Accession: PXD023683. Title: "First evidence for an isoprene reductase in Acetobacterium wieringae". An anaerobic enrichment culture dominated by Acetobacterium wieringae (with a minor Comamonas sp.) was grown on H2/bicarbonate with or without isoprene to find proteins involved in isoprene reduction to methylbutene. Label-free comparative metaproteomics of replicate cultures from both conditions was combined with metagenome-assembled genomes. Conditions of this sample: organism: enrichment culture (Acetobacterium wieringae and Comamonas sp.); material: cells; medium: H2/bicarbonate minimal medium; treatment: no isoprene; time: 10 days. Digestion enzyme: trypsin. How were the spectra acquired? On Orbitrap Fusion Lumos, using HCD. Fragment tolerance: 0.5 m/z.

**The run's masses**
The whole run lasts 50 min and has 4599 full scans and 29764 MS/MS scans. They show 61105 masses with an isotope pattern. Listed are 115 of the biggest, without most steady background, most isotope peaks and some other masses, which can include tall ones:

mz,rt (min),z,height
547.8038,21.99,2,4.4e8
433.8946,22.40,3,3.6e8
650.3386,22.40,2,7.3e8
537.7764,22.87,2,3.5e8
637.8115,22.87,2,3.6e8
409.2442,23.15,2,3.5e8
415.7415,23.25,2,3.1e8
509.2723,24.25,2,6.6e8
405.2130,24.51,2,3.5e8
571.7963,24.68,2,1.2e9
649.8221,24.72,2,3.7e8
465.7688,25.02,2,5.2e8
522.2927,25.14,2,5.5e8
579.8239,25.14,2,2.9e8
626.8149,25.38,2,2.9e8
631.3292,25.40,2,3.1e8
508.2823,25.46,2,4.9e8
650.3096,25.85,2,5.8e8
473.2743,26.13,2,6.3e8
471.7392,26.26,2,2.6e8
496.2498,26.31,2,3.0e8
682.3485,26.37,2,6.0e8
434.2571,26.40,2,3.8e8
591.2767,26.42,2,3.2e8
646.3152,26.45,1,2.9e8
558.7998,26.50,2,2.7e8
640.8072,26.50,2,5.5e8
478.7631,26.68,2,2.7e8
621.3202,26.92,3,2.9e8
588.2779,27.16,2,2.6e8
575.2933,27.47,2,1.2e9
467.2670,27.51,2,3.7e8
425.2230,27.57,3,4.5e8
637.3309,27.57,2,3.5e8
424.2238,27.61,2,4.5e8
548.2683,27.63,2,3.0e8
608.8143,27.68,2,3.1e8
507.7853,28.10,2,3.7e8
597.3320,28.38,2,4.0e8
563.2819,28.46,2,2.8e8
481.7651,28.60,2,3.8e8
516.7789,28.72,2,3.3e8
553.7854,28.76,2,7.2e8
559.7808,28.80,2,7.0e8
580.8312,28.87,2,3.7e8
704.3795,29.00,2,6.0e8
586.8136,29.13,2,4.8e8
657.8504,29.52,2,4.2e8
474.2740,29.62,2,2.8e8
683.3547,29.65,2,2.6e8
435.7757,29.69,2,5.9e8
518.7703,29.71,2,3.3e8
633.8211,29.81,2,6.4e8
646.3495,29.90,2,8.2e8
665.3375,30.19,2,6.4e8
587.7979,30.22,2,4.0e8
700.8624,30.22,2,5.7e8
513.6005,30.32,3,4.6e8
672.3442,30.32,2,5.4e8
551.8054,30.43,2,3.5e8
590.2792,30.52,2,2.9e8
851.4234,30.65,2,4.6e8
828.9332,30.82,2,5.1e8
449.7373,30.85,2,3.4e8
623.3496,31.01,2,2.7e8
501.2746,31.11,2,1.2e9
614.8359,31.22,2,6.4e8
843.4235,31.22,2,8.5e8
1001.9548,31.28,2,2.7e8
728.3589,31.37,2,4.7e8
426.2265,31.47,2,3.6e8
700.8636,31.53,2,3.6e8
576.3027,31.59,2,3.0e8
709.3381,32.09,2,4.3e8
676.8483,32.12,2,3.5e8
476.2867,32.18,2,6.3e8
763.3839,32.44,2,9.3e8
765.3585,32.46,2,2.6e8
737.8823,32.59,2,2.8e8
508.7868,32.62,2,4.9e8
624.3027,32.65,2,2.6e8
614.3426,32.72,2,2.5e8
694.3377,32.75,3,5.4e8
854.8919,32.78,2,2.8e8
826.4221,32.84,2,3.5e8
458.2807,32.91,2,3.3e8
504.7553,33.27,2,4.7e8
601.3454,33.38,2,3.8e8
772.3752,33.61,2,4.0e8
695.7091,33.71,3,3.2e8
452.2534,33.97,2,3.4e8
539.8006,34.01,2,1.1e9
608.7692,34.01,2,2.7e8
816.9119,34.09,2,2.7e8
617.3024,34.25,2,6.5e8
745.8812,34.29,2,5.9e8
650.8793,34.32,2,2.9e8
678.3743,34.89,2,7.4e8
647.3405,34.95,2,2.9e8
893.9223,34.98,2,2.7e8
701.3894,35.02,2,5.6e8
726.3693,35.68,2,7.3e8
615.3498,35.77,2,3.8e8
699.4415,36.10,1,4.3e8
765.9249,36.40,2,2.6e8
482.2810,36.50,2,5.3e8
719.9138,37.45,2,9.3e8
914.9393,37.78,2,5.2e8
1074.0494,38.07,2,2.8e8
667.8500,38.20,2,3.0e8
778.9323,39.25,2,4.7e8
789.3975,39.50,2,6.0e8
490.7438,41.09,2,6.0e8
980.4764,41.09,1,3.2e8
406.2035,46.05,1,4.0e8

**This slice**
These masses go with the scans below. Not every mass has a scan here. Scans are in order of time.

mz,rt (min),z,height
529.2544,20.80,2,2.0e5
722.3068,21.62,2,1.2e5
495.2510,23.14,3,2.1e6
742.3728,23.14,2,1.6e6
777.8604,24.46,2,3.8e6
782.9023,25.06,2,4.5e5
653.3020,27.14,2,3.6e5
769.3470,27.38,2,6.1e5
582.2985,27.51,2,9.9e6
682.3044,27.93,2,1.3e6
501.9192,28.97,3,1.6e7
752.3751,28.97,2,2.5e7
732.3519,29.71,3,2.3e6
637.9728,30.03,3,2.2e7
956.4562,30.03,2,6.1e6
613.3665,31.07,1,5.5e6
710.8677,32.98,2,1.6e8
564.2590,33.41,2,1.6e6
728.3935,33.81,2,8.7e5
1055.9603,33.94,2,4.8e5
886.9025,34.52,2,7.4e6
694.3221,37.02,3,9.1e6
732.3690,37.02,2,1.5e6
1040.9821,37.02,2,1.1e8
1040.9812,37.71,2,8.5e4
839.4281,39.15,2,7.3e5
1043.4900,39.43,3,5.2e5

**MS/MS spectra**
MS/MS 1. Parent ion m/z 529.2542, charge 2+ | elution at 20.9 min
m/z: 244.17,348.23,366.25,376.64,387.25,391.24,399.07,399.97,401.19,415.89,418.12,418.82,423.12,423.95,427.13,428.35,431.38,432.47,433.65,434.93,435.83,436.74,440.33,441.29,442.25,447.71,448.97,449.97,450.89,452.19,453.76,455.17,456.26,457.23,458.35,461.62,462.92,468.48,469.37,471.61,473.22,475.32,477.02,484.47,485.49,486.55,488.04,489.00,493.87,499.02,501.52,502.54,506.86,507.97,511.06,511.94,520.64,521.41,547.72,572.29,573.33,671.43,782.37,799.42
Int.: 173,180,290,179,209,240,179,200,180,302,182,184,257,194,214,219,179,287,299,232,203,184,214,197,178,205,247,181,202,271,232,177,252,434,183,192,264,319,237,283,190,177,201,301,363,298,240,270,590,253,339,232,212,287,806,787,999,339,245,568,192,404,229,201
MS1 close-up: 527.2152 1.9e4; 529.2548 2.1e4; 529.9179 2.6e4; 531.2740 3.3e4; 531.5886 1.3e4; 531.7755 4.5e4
Fragment assignments:
  348.23 y(3)
  485.49 y(4)
  572.29 y(5)
  671.43 y(6)
  799.42 y(7)
  457.23 y(8)++
  387.25 b(4)
  520.64 prec-H2O++
Assignment: SGNQVSHSNK
Chance of being right: 99%
Also possible: -

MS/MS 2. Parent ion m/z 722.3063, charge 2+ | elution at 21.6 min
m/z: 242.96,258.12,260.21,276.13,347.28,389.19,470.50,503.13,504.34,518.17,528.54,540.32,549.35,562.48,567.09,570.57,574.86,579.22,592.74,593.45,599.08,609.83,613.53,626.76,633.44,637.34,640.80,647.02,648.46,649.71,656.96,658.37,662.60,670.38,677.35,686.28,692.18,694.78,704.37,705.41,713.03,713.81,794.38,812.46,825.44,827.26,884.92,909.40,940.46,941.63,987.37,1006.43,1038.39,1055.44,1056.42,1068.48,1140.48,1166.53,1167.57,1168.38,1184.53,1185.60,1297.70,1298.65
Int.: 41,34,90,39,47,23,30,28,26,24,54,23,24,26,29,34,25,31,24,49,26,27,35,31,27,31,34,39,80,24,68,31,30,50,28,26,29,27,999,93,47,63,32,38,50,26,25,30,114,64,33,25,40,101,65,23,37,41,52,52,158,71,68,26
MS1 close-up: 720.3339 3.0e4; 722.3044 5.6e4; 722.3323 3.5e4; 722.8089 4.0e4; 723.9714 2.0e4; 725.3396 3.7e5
Fragment assignments:
  276.13 y(2)
  540.32 y(4)
  825.44 y(6)
  940.46 y(7)
  1055.44 y(8)
  1184.53 y(9)
  592.74 y(9)++
  260.21 b(2)
  389.19 b(3)
  258.12 y(2)-H2O
  1166.53 y(9)-H2O
  1167.57 y(9)-NH3
  987.37 b(8)-H2O
  1140.48 a(9)
  941.63 y(7) M+1
  1056.42 y(8) M+1
  1185.60 y(9) M+1
Assignment: MQEN(+0.98)DRETYEK
Chance of being right: 99%
Also possible: -

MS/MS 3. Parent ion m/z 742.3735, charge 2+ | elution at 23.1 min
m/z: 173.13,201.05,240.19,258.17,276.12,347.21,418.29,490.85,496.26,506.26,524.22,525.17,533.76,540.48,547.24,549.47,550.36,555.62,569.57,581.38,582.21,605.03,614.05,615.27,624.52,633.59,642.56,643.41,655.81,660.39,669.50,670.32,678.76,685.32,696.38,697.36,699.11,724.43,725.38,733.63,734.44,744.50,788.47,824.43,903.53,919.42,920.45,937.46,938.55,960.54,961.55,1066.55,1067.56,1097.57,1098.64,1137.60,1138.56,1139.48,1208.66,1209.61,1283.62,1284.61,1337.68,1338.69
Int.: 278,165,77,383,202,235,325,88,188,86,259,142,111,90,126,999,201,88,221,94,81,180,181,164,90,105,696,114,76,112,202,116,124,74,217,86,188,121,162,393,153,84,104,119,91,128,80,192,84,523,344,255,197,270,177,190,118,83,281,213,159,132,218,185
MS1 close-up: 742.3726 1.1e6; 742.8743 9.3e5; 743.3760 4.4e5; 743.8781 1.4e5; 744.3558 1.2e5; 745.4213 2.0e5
Fragment assignments:
  276.12 y(2)
  347.21 y(3)
  418.29 y(4)
  547.24 y(5)
  660.39 y(6)
  788.47 y(7)
  903.53 y(8)
  960.54 y(9)
  1097.57 y(10)
  549.47 y(10)++
  614.05 y(11)++
  1283.62 y(12)
  642.56 y(12)++
  699.11 y(13)++
  201.05 b(2)
  258.17 b(3)
  524.22 b(5)
  581.38 b(6)
  696.38 b(7)
  824.43 b(8)
  937.46 b(9)
  1066.55 b(10)
  1137.60 b(11)
  1208.66 b(12)
  1337.68 b(13)
  669.50 b(13)++
  240.19 b(3)-H2O
  506.26 b(5)-H2O
  919.42 b(9)-H2O
  173.13 a(2)
  496.26 a(5)
  605.03 b(12)++ or y(11)-H2O++
  733.63 prec-H2O++
  697.36 b(7) M+1
  938.55 b(9) M+1
  961.55 y(9) M+1
  1067.56 b(10) M+1
  1098.64 y(10) M+1
  1138.56 b(11) M+1
  1284.61 y(12) M+1
  1338.69 b(13) M+1
Assignment: SLGEHGDKLEAAEK
Chance of being right: 99%
Also possible: -

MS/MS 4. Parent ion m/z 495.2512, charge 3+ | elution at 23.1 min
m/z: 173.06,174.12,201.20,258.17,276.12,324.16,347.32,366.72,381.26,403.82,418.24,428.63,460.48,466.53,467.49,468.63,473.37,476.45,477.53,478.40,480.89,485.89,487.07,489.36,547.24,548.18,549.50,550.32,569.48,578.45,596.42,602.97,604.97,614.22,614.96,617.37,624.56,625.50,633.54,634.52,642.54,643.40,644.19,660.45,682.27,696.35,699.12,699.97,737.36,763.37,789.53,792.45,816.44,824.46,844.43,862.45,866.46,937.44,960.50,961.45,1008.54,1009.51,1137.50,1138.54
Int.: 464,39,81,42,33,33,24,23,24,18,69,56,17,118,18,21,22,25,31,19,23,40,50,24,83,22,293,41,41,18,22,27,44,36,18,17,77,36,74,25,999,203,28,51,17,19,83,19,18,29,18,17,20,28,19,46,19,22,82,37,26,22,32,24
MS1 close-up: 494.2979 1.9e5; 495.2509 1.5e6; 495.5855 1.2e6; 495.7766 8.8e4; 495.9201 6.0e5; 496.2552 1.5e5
Same neutral mass as scan 3, in a different charge state and at about the same time. The peaks in common include that scan's y(2), y(3), y(4), y(5), y(9), y(10)++, y(12)++ and y(13)++.
Fragment assignments:
  276.12 y(2)
  347.32 y(3)
  418.24 y(4)
  547.24 y(5)
  960.50 y(9)
  480.89 y(9)++
  549.50 y(10)++
  642.54 y(12)++
  699.12 y(13)++
  466.53 y(13)+++
  201.20 b(2)
  696.35 b(7)
  824.46 b(8)
  937.44 b(9)
  1137.50 b(11)
  569.48 b(11)++
  173.06 a(2)
  548.18 y(5) M+1
  961.45 y(9) M+1
  1138.54 b(11) M+1
Assignment: SLGEHGDKLEAAEK
Chance of being right: 99%
Also possible: -

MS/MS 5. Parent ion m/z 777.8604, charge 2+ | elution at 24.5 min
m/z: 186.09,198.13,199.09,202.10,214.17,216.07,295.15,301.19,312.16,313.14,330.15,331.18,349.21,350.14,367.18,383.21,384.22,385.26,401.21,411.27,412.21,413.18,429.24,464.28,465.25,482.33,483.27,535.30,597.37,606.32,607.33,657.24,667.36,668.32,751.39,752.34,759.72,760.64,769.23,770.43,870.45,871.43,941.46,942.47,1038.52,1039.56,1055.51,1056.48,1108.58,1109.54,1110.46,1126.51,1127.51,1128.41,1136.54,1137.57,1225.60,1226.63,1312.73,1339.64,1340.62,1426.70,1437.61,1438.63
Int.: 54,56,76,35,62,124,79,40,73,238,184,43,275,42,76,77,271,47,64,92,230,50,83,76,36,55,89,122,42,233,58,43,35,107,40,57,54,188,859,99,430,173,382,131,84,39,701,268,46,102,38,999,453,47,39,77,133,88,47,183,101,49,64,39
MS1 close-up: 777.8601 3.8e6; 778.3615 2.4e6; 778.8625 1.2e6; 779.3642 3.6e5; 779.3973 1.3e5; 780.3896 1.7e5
Fragment assignments:
  349.21 y(3)
  464.28 y(4)
  535.30 y(5)
  606.32 y(6)
  870.45 y(8)
  941.46 y(9)
  1055.51 y(10)
  1126.51 y(11)
  1225.60 y(12)
  1339.64 y(13)
  1426.70 y(14)
  216.07 b(2)
  330.15 b(3)
  429.24 b(4)
  751.39 y(7)-H2O
  752.34 y(7)-NH3
  1038.52 y(10)-NH3
  1108.58 y(11)-H2O
  1109.54 y(11)-NH3
  198.13 b(2)-H2O
  199.09 b(2)-NH3
  312.16 b(3)-H2O
  313.14 b(3)-NH3
  411.27 b(4)-H2O
  412.21 b(4)-NH3
  482.33 b(5)-H2O
  483.27 b(5)-NH3
  597.37 b(6)-NH3
  667.36 b(7)-H2O
  668.32 b(7)-NH3
  401.21 a(4)
  350.14 y(3) M+1
  413.18 b(4)-NH3 M+1
  607.33 y(6) M+1
  871.43 y(8) M+1
  942.47 y(9) M+1
  1039.56 y(10)-NH3 M+1
  1056.48 y(10) M+1
  1110.46 y(11)-NH3 M+1
  1127.51 y(11) M+1
  1226.63 y(12) M+1
  1340.62 y(13) M+1
Assignment: QSNVANATYAADSSR
Chance of being right: 99%
Also possible: -

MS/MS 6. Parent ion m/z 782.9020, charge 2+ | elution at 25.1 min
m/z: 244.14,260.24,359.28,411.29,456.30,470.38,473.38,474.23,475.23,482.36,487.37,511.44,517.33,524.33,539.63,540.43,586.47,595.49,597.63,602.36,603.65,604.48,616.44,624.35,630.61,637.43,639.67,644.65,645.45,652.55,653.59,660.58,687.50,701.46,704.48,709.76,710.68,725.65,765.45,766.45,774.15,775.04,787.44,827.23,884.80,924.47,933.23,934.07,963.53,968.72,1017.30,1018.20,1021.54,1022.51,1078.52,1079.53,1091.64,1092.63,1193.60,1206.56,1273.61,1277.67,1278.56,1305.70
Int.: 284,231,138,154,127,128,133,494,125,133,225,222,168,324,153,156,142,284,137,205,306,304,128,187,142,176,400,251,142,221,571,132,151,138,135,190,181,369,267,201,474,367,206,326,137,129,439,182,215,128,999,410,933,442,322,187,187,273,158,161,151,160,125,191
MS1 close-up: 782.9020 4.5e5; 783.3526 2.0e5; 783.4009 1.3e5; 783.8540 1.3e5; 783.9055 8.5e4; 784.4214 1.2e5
Fragment assignments:
  260.24 y(2)
  487.37 y(4)
  1091.64 y(9)
  725.65 y(12)++
  474.23 b(4)
  1078.52 b(9)
  1305.70 b(11)
  653.59 b(11)++
  470.38 y(4)-NH3
  456.30 b(4)-H2O
  244.14 a(2)
  359.28 y(3) or b(3)
  482.36 y(8)++ or b(8)++
  602.36 b(5) or y(5)
  963.53 y(8) or b(8)
  1206.56 b(10) or y(10)
  774.15 prec-H2O++
  475.23 b(4) M+1
  1079.53 b(9) M+1
Assignment: DRSDKPYTDQVIK
Chance of being right: 99%
Also possible: -

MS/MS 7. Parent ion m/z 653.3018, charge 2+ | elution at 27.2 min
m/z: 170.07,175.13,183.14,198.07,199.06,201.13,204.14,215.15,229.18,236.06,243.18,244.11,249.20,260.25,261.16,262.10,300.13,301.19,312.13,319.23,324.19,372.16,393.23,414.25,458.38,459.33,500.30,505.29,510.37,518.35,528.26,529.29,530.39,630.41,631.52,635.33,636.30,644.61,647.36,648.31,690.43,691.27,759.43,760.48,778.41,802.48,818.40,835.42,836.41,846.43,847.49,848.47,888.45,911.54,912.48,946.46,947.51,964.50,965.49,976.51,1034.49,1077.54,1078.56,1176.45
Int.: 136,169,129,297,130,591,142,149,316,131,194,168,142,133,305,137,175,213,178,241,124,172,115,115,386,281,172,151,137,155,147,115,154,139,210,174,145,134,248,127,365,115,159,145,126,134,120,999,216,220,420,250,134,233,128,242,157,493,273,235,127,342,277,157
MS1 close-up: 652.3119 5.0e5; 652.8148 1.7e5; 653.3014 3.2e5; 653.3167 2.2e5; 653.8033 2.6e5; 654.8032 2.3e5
Fragment assignments:
  261.16 y(2)
  518.35 y(4)
  647.36 y(5)
  778.41 y(6)
  835.42 y(7)
  964.50 y(8)
  1077.54 y(9)
  229.18 b(2)
  528.26 b(5)
  243.18 y(2)-H2O
  818.40 y(7)-NH3
  946.46 y(8)-H2O
  324.19 b(3)-H2O
  510.37 b(5)-H2O
  201.13 a(2)
  500.30 y(4)-H2O or a(5)
  644.61 prec-H2O++
  648.31 y(5) M+1
  836.41 y(7) M+1
  947.51 y(8)-H2O M+1
  965.49 y(8) M+1
  1078.56 y(9) M+1
Assignment: EVLEGMEEQNK
Chance of being right: 99%
Also possible: -

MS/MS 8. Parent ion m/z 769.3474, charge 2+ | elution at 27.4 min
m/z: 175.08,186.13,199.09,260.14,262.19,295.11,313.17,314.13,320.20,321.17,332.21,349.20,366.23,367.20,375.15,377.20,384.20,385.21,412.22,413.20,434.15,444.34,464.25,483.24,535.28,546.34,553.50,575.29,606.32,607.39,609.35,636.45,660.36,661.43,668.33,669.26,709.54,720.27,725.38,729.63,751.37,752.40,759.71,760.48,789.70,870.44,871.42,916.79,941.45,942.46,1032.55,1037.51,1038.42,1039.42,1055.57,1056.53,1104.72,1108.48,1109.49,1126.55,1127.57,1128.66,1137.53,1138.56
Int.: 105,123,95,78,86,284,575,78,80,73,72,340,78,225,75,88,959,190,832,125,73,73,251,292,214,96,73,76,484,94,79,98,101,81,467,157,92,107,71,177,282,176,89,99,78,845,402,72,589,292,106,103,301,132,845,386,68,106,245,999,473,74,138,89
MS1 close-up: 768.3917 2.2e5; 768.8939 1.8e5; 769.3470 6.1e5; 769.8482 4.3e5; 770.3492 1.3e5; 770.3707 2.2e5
Against scan 5, the neutral mass is about 17.03 Da lighter. Shared peaks include that scan's y(3), y(4), y(5), y(6), y(8), y(9), y(10) and y(11). Moved by the same mass: that scan's b(2) to 199.09, b(3) to 313.17, b(4) to 412.22.
Fragment assignments:
  175.08 y(1)
  262.19 y(2)
  349.20 y(3)
  464.25 y(4)
  535.28 y(5)
  606.32 y(6)
  870.44 y(8)
  941.45 y(9)
  1055.57 y(10)
  1126.55 y(11)
  199.09 b(2)
  313.17 b(3)
  412.22 b(4)
  483.24 b(5)
  668.33 b(7)
  332.21 y(3)-NH3
  1037.51 y(10)-H2O
  1109.49 y(11)-NH3
  295.11 b(3)-H2O
  384.20 a(4)
  751.37 b(8)-H2O or y(7)-H2O
  760.48 prec-H2O++
  413.20 b(4) M+1
  607.39 y(6) M+1
  669.26 b(7) M+1
  871.42 y(8) M+1
  942.46 y(9) M+1
  1056.53 y(10) M+1
  1127.57 y(11) M+1
Assignment: (-17.03)-QSNVANATYAADSSR
Chance of being right: 99%
Also possible: -

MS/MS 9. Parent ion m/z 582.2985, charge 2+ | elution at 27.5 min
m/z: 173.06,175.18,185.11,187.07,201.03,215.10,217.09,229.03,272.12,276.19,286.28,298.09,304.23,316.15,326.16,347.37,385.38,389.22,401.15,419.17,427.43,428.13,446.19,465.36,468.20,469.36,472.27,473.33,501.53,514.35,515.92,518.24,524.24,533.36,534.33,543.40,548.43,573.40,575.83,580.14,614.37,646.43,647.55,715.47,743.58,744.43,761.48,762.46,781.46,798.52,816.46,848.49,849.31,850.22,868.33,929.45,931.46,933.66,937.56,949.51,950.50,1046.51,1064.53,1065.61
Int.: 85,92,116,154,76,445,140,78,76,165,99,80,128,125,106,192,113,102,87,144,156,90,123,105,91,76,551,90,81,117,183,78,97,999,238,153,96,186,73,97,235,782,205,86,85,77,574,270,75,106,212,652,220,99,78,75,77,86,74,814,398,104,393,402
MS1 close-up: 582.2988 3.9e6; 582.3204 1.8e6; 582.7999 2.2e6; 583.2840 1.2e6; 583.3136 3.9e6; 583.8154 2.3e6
Fragment assignments:
  175.18 y(1)
  276.19 y(2)
  347.37 y(3)
  446.19 y(4)
  533.36 y(5)
  646.43 y(6)
  761.48 y(7)
  848.49 y(8)
  949.51 y(9)
  1064.53 y(10)
  215.10 b(2)
  316.15 b(3)
  518.24 b(5)
  931.46 y(9)-H2O
  1046.51 y(10)-H2O
  298.09 b(3)-H2O
  187.07 a(2)
  573.40 prec-H2O++
  534.33 y(5) M+1
  647.55 y(6) M+1
  762.46 y(7) M+1
  849.31 y(8) M+1
  950.50 y(9) M+1
Assignment: VDTSDISVATR
Chance of being right: 99%
Also possible: -

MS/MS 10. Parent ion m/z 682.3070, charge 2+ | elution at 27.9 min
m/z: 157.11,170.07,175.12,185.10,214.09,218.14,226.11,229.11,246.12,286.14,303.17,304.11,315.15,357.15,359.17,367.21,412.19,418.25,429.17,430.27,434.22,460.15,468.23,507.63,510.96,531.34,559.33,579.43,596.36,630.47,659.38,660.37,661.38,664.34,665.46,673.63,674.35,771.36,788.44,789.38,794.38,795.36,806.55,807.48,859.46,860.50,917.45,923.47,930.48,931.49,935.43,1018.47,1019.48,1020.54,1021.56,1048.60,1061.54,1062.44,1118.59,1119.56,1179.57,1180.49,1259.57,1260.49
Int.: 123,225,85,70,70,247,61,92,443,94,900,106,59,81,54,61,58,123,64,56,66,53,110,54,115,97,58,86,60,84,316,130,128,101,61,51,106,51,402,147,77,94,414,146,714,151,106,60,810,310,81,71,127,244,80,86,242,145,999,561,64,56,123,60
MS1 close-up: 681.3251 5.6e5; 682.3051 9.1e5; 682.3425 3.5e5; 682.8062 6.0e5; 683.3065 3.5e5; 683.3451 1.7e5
Fragment assignments:
  175.12 y(1)
  418.25 y(3)
  531.34 y(4)
  659.38 y(5)
  788.44 y(6)
  859.46 y(7)
  930.48 y(8)
  1061.54 y(9)
  1118.59 y(10)
  246.12 b(2)
  434.22 b(4)
  157.11 y(1)-H2O
  771.36 y(6)-NH3
  229.11 b(2)-NH3
  559.33 b(6)-NH3
  218.14 a(2)
  286.14 b(3)-NH3 or y(2)-NH3
  303.17 y(2) or b(3)
  660.37 y(5) M+1
  789.38 y(6) M+1
  860.50 y(7) M+1
  931.49 y(8) M+1
  1062.44 y(9) M+1
  1119.56 y(10) M+1
Assignment: NMGMAAEQIDQR
Chance of being right: 99%
Also possible: -

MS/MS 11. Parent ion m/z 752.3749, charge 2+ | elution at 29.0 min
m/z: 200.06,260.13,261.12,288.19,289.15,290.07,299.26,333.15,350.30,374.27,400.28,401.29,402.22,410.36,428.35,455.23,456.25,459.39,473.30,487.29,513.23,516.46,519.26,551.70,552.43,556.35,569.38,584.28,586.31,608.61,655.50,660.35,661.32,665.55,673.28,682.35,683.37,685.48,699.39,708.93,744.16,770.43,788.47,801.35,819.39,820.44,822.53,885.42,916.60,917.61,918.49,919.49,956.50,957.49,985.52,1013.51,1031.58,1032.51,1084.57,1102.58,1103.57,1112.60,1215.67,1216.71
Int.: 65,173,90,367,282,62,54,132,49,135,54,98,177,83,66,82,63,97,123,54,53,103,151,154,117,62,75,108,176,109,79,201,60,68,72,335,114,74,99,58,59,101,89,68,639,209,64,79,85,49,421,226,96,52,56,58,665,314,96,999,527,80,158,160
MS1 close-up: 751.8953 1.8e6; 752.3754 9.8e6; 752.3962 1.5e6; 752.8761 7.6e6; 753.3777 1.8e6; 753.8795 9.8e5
Fragment assignments:
  333.15 y(3)
  519.26 y(5)
  682.35 y(6)
  819.39 y(7)
  410.36 y(7)++
  918.49 y(8)
  1031.58 y(9)
  516.46 y(9)++
  1102.58 y(10)
  1215.67 y(11)
  608.61 y(11)++
  665.55 y(12)++
  708.93 y(13)++
  289.15 b(3)
  402.22 b(4)
  473.30 b(5)
  586.31 b(6)
  685.48 b(7)
  822.53 b(8)
  985.52 b(9)
  801.35 y(7)-H2O
  401.29 y(7)-H2O++
  1013.51 y(9)-H2O
  1084.57 y(10)-H2O
  455.23 b(5)-H2O
  569.38 b(6)-NH3
  374.27 a(4)
  683.37 y(6) M+1
  820.44 y(7) M+1
  919.49 y(8) M+1
  1032.51 y(9) M+1
  1103.57 y(10) M+1
Assignment: SSNIALVHYADGEK
Chance of being right: 99%
Also possible: -

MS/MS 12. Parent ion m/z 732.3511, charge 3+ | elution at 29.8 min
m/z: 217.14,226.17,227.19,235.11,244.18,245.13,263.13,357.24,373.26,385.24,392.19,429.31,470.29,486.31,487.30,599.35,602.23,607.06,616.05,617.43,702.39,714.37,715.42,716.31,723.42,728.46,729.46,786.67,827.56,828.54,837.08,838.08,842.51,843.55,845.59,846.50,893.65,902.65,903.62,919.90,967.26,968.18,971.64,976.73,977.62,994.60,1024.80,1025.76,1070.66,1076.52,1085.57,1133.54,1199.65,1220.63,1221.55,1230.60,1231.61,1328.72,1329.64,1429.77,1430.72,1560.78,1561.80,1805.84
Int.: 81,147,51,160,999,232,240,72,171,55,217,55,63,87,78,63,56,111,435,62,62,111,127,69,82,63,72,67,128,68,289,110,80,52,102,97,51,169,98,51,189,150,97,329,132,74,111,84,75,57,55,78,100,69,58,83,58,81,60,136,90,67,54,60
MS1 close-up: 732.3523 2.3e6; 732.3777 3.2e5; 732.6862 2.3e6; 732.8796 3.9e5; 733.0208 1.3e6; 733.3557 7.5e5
Fragment assignments:
  244.18 y(2)
  616.05 y(5)
  729.46 y(6)
  842.51 y(7)
  971.64 y(8)
  486.31 y(8)++
  1070.66 y(9)
  786.67 y(13)++
  837.08 y(14)++
  902.65 y(15)++
  602.23 y(15)+++
  967.26 y(16)++
  263.13 b(2)
  392.19 b(3)
  976.73 b(16)++
  226.17 y(2)-H2O
  470.29 y(4)-H2O
  599.35 y(5)-NH3
  893.65 y(15)-H2O++
  845.59 b(14)-H2O++
  235.11 a(2)
  1024.80 y(17)++ or b(17)++
  843.55 y(7) M+1
Assignment: FDEMTEDEKVEIIKEDPK
Chance of being right: 99%
Also possible: -

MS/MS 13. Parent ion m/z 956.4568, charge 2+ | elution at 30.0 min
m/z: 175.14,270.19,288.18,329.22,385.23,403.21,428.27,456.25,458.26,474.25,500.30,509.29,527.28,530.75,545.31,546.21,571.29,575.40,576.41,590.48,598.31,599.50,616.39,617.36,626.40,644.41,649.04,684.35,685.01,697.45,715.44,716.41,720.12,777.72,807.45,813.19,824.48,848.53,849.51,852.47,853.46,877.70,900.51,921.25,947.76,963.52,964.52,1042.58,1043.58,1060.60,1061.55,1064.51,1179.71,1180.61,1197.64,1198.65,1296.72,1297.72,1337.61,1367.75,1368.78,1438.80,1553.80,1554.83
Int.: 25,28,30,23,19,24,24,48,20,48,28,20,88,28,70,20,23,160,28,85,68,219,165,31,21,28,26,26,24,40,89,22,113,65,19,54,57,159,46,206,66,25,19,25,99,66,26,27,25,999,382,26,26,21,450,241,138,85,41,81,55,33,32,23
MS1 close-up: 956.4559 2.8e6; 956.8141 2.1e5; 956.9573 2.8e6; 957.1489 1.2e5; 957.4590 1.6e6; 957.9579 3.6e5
Fragment assignments:
  175.14 y(1)
  575.40 y(5)
  848.53 y(8)
  963.52 y(9)
  1060.60 y(10)
  530.75 y(10)++
  1197.64 y(11)
  599.50 y(11)++
  1296.72 y(12)
  649.04 y(12)++
  1367.75 y(13)
  684.35 y(13)++
  1438.80 y(14)
  720.12 y(14)++
  1553.80 y(15)
  877.70 y(17)++
  921.25 y(18)++
  474.25 b(5)
  545.31 b(6)
  616.39 b(7)
  715.44 b(8)
  852.47 b(9)
  1064.51 b(11)
  1337.61 b(14)
  1042.58 y(10)-H2O
  1179.71 y(11)-H2O
  590.48 y(11)-H2O++
  270.19 b(3)-H2O
  456.25 b(5)-H2O
  527.28 b(6)-H2O
  598.31 b(7)-H2O
  697.45 b(8)-H2O
  824.48 a(9)
  947.76 prec-H2O++
  546.21 b(6) M+1
  576.41 y(5) M+1
  617.36 b(7) M+1
  716.41 b(8) M+1
  849.51 y(8) M+1
  853.46 b(9) M+1
  964.52 y(9) M+1
  1061.55 y(10) M+1
  1198.65 y(11) M+1
  1297.72 y(12) M+1
  1368.78 y(13) M+1
  1554.83 y(15) M+1
Assignment: ASEADAAVHPDASDLSSLR
Chance of being right: 99%
Also possible: -

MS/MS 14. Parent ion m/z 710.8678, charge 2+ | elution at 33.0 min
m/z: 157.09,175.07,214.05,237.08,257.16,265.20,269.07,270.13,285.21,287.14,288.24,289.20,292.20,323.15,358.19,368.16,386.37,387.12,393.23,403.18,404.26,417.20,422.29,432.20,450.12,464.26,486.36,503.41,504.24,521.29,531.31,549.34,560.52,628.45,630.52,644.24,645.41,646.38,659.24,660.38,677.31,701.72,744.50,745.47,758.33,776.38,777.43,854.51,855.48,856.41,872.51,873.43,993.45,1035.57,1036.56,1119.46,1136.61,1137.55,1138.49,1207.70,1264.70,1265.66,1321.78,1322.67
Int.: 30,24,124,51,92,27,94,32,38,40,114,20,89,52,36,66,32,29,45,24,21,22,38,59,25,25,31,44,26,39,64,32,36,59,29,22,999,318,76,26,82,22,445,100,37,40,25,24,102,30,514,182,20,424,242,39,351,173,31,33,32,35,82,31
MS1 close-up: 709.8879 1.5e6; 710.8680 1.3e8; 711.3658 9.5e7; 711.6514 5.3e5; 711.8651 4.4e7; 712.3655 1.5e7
Fragment assignments:
  175.07 y(1)
  288.24 y(2)
  417.20 y(3)
  645.41 y(5)
  744.50 y(6)
  872.51 y(7)
  1035.57 y(8)
  1136.61 y(9)
  1207.70 y(10)
  1264.70 y(11)
  1321.78 y(12)
  157.09 b(2)
  214.05 b(3)
  285.21 b(4)
  386.37 b(5)
  549.34 b(6)
  677.31 b(7)
  776.38 b(8)
  854.51 y(7)-H2O
  368.16 b(5)-H2O
  758.33 b(8)-H2O
  257.16 a(4)
  358.19 a(5)
  521.29 a(6)
  855.48 b(9)-H2O or y(7)-NH3
  646.38 y(5) M+1
  745.47 y(6) M+1
  777.43 b(8) M+1
  1036.56 y(8) M+1
  1137.55 y(9) M+1
  1322.67 y(12) M+1
Assignment: VGGATYQVPMEIR
Chance of being right: 99%
Also possible: -

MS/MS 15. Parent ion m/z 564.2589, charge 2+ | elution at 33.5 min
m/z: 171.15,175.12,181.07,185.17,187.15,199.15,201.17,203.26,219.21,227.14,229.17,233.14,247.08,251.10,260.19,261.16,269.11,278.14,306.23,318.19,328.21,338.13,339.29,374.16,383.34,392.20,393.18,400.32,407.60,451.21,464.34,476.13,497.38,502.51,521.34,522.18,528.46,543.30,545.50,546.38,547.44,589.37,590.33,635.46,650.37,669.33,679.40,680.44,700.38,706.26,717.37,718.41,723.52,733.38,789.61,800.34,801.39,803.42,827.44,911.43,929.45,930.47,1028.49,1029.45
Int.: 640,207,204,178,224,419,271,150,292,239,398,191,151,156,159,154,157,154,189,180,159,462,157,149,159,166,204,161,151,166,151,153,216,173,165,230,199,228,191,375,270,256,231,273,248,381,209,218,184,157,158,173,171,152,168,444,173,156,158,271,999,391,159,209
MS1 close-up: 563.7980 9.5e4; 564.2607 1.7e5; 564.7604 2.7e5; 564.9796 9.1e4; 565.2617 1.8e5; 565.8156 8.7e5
Fragment assignments:
  278.14 y(2)
  393.18 y(3)
  522.18 y(4)
  669.33 y(5)
  800.34 y(6)
  929.45 y(7)
  1028.49 y(8)
  199.15 b(2)
  328.21 b(3)
  260.19 y(2)-H2O
  181.07 b(2)-H2O
  717.37 b(6)-H2O
  171.15 a(2)
  801.39 y(6) M+1
  930.47 y(7) M+1
Assignment: VVEMFEDMK
Chance of being right: 99%
Also possible: -

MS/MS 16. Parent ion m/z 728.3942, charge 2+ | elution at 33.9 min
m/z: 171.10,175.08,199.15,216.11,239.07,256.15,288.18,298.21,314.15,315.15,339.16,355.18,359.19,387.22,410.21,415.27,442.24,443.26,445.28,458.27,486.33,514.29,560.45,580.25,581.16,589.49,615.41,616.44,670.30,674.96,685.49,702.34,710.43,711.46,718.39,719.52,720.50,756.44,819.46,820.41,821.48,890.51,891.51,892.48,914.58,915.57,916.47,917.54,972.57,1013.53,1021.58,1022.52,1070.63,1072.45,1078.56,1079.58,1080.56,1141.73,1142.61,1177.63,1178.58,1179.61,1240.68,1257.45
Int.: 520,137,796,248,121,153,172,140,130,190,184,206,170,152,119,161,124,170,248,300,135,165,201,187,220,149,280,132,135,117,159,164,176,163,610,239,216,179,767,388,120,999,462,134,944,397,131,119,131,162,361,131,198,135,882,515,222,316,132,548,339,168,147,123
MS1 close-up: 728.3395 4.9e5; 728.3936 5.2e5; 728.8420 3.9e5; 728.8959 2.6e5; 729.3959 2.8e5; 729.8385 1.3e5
Fragment assignments:
  175.08 y(1)
  914.58 y(8)
  1013.53 y(9)
  1070.63 y(10)
  1141.73 y(11)
  1240.68 y(12)
  216.11 b(2)
  315.15 b(3)
  443.26 b(5)
  199.15 b(2)-NH3
  298.21 b(3)-NH3
  415.27 a(5)
  514.29 a(6)
  915.57 y(8) M+1
  1142.61 y(11) M+1
Assignment: SQVAGVPTIDIEAR
Chance of being right: 75%
Also possible: -

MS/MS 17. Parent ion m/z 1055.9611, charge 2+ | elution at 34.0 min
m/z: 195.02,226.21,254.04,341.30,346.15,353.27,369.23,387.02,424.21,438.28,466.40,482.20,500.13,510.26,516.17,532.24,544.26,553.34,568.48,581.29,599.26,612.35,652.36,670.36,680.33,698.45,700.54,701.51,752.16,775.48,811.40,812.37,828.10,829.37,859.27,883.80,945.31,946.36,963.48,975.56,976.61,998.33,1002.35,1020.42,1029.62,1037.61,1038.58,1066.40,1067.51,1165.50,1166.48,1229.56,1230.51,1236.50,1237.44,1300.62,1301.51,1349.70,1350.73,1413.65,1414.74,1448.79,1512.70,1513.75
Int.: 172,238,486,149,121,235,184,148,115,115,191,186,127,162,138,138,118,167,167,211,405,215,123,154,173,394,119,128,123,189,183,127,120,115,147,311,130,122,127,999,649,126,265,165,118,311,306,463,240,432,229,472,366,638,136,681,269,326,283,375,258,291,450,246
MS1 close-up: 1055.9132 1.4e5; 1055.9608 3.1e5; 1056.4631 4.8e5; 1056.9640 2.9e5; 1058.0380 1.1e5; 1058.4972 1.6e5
Fragment assignments: -
Assignment: unidentified

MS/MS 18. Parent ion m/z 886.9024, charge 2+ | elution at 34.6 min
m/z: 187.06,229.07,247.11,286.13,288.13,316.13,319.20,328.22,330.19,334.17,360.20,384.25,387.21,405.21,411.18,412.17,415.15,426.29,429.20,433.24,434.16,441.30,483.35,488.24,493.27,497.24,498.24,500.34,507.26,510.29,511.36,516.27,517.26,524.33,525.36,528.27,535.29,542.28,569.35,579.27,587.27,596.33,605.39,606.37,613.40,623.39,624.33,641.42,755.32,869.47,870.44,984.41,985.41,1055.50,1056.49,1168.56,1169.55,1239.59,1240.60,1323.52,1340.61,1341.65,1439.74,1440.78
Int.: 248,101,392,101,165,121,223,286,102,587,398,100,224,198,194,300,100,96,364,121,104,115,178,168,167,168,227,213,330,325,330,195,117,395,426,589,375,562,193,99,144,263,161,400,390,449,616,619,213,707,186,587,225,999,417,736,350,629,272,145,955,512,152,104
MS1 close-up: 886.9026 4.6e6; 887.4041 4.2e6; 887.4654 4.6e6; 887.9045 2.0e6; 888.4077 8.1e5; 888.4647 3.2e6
Fragment assignments:
  319.20 y(3)
  535.29 y(5)
  755.32 y(7)
  869.47 y(8)
  984.41 y(9)
  1055.50 y(10)
  528.27 y(10)++
  1168.56 y(11)
  1239.59 y(12)
  1340.61 y(13)
  1439.74 y(14)
  187.06 b(2)
  334.17 b(3)
  433.24 b(4)
  605.39 b(6)
  426.29 y(8)-H2O++
  1323.52 y(13)-NH3
  316.13 b(3)-H2O
  415.15 b(4)-H2O
  516.27 b(5)-H2O
  587.27 b(6)-H2O
  405.21 a(4)
  870.44 y(8) M+1
  985.41 y(9) M+1
  1056.49 y(10) M+1
  1169.55 y(11) M+1
  1240.60 y(12) M+1
  1341.65 y(13) M+1
  1440.78 y(14) M+1
Assignment: EGFVTALADNGYTDGDK
Chance of being right: 99%
Also possible: -

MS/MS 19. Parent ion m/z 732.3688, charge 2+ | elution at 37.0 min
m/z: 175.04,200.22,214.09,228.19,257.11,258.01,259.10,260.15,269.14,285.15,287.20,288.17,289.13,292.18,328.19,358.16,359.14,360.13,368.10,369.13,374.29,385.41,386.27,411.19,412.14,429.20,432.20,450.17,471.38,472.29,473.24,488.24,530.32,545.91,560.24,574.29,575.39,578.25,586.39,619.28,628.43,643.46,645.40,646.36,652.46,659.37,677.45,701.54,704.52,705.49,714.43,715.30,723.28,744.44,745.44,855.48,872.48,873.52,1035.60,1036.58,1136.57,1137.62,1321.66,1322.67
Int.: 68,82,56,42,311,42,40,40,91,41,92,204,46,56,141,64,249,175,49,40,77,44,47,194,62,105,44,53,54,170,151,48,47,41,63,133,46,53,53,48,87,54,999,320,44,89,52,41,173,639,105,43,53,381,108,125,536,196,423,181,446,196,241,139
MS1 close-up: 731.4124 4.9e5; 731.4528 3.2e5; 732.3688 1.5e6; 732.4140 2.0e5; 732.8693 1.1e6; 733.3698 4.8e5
Against scan 14, the neutral mass is about 43.00 Da heavier. Shared peaks include scan 14's y(1), y(2), y(5), y(6), y(7), y(8), y(9) and y(12). Shifted by that mass: that scan's b(2) to 200.22, b(3) to 257.11, b(4) to 328.19, b(5) to 429.20.
Fragment assignments:
  175.04 y(1)
  288.17 y(2)
  645.40 y(5)
  744.44 y(6)
  872.48 y(7)
  1035.60 y(8)
  1136.57 y(9)
  1321.66 y(12)
  200.22 b(2)
  257.11 b(3)
  328.19 b(4)
  429.20 b(5)
  530.32 y(4)-H2O
  855.48 y(7)-NH3
  411.19 b(5)-H2O
  574.29 b(6)-H2O
  723.28 prec-H2O++
  412.14 b(5)-H2O M+1
  575.39 b(6)-H2O M+1
  646.36 y(5) M+1
  745.44 y(6) M+1
  873.52 y(7) M+1
  1036.58 y(8) M+1
  1137.62 y(9) M+1
  1322.67 y(12) M+1
Assignment: (+43.01)-VGGATYQVPMEIR
Chance of being right: 85%
Also possible: -

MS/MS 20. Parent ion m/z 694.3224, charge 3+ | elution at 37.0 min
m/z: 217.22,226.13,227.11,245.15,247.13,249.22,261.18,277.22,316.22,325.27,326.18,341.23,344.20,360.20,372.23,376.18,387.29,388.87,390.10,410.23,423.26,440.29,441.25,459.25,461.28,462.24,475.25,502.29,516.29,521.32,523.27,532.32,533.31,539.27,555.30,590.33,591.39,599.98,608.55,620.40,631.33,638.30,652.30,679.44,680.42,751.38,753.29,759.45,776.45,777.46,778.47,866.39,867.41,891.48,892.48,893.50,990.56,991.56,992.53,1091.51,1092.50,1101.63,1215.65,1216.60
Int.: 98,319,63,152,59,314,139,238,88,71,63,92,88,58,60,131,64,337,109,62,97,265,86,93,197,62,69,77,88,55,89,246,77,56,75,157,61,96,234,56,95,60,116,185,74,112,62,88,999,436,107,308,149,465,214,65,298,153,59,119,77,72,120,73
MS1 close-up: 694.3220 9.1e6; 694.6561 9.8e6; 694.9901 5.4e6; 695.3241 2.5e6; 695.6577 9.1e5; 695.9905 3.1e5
Fragment assignments:
  261.18 y(2)
  461.28 y(4)
  532.32 y(5)
  679.44 y(6)
  776.45 y(7)
  388.87 y(7)++
  891.48 y(8)
  990.56 y(9)
  1215.65 y(11)
  608.55 y(11)++
  277.22 b(2)
  523.27 b(4)
  652.30 b(5)
  751.38 b(6)
  376.18 b(6)++
  866.39 b(7)
  1091.51 b(9)
  372.23 y(3)-H2O
  759.45 y(7)-NH3
  1101.63 y(10)-NH3
  249.22 a(2)
  462.24 y(4) M+1
  533.31 y(5) M+1
  680.42 y(6) M+1
  777.46 y(7) M+1
  867.41 b(7) M+1
  892.48 y(8) M+1
  991.56 y(9) M+1
  1092.50 b(9) M+1
  1216.60 y(11) M+1
Assignment: LYMDEVDPQVDPFAAENK
Chance of being right: 99%
Also possible: -

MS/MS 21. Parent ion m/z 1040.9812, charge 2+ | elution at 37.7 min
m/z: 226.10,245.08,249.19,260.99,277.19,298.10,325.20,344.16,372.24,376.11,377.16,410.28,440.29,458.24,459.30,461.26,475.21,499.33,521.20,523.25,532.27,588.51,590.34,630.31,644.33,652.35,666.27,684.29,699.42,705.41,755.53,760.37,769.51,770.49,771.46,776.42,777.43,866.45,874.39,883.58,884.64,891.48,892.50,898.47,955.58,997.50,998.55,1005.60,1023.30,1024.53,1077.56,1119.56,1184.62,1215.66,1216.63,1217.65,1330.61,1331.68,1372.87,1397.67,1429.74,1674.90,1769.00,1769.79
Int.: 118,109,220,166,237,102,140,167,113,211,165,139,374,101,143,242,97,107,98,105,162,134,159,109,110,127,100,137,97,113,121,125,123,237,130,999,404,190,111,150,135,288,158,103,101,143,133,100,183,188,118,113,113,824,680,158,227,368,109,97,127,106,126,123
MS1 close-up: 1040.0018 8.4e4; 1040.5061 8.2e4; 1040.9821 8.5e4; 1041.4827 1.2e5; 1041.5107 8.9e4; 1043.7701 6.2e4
Same neutral mass as scan 20, in a different charge state. Shared peaks include scan 20's b(4), b(5), b(7), y(4), y(5), y(7), y(8) and y(11).
Fragment assignments:
  461.26 y(4)
  532.27 y(5)
  776.42 y(7)
  891.48 y(8)
  1215.66 y(11)
  1330.61 y(12)
  1429.74 y(13)
  277.19 b(2)
  523.25 b(4)
  652.35 b(5)
  866.45 b(7)
  372.24 y(3)-H2O
  874.39 y(8)-NH3
  249.19 a(2)
  777.43 y(7) M+1
  892.50 y(8) M+1
  1216.63 y(11) M+1
Assignment: LYMDEVDPQVDPFAAENK
Chance of being right: 99%
Also possible: -

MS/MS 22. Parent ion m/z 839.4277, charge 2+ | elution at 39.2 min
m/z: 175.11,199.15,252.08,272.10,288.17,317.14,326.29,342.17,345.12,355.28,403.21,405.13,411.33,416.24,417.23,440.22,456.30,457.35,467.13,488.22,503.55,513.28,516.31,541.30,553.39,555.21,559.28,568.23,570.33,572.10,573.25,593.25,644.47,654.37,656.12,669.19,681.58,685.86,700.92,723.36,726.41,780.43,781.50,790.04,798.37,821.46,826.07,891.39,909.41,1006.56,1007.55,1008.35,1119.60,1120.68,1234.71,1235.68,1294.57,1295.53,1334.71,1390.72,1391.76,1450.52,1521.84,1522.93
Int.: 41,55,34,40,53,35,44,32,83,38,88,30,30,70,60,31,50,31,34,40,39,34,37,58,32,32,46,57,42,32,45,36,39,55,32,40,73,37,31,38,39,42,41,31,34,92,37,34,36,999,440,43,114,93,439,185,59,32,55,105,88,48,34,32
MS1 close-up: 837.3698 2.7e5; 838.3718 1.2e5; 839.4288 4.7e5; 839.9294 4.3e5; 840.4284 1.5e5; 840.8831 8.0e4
Fragment assignments:
  175.11 y(1)
  405.13 y(3)
  568.23 y(4)
  780.43 y(6)
  909.41 y(7)
  1006.56 y(8)
  1119.60 y(9)
  1234.71 y(10)
  1390.72 y(12)
  1521.84 y(13)
  288.17 b(3)
  345.12 b(4)
  559.28 b(6)
  891.39 y(7)-H2O
  541.30 b(6)-H2O
  654.37 b(7)-H2O
  317.14 a(4)
  416.24 a(5)
  1007.55 y(8) M+1
  1120.68 y(9) M+1
  1235.68 y(10) M+1
  1391.76 y(12) M+1
  1522.93 y(13) M+1
Assignment: GVMGVDIPEVIYTER
Chance of being right: 99%
Also possible: -

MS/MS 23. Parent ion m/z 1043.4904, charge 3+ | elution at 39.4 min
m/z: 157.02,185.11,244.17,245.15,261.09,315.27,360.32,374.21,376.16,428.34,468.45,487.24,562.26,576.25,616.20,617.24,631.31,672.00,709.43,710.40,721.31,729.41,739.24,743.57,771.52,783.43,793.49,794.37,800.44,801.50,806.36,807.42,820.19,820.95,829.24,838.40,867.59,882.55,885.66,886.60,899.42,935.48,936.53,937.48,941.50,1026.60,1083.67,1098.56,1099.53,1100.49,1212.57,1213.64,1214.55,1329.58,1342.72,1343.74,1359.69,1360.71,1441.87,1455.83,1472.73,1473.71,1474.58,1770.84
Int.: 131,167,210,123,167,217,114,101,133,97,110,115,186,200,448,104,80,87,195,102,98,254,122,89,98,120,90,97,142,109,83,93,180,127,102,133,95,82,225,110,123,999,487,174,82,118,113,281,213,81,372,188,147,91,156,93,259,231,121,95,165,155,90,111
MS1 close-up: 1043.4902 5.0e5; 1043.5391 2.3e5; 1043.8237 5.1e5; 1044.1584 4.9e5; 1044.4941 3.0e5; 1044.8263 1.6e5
Fragment assignments:
  261.09 y(2)
  360.32 y(3)
  562.26 y(5)
  709.43 y(6)
  838.40 y(7)
  935.48 y(8)
  468.45 y(8)++
  1098.56 y(9)
  1212.57 y(10)
  1359.69 y(11)
  1472.73 y(12)
  185.11 b(2)
  631.31 b(6)
  721.31 b(14)++
  885.66 b(17)++
  244.17 y(2)-NH3
  1342.72 y(24)++ or y(11)-NH3
  710.40 y(6) M+1
  936.53 y(8) M+1
  1099.53 y(9) M+1
  1213.64 y(10) M+1
  1360.71 y(11) M+1
  1473.71 y(12) M+1
Assignment: ALMEDASEVHSTGLTNLFNYPEFSDVNK
Chance of being right: 99%
Also possible: -

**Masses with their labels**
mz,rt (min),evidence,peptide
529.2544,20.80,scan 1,SGNQVSHSNK
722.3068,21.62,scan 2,MQEN(+0.98)DRETYEK
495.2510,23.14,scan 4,SLGEHGDKLEAAEK
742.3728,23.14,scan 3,SLGEHGDKLEAAEK
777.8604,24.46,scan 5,QSNVANATYAADSSR
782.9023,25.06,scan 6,DRSDKPYTDQVIK
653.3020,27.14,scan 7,EVLEGMEEQNK
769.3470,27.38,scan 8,(-17.03)-QSNVANATYAADSSR
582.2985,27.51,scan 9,VDTSDISVATR
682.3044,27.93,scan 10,NMGMAAEQIDQR
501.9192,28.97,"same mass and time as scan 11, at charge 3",SSNIALVHYADGEK
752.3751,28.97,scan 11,SSNIALVHYADGEK
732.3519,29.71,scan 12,FDEMTEDEKVEIIKEDPK
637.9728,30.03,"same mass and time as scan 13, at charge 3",ASEADAAVHPDASDLSSLR
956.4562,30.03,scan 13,ASEADAAVHPDASDLSSLR
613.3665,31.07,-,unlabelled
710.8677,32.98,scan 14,VGGATYQVPMEIR
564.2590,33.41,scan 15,VVEMFEDMK
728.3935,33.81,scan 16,SQVAGVPTIDIEAR (uncertain)
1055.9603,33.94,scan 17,unlabelled
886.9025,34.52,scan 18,EGFVTALADNGYTDGDK
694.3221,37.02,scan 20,LYMDEVDPQVDPFAAENK
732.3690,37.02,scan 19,(+43.01)-VGGATYQVPMEIR
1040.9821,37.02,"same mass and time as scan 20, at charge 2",LYMDEVDPQVDPFAAENK
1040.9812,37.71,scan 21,LYMDEVDPQVDPFAAENK
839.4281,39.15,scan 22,GVMGVDIPEVIYTER
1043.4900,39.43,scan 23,ALMEDASEVHSTGLTNLFNYPEFSDVNK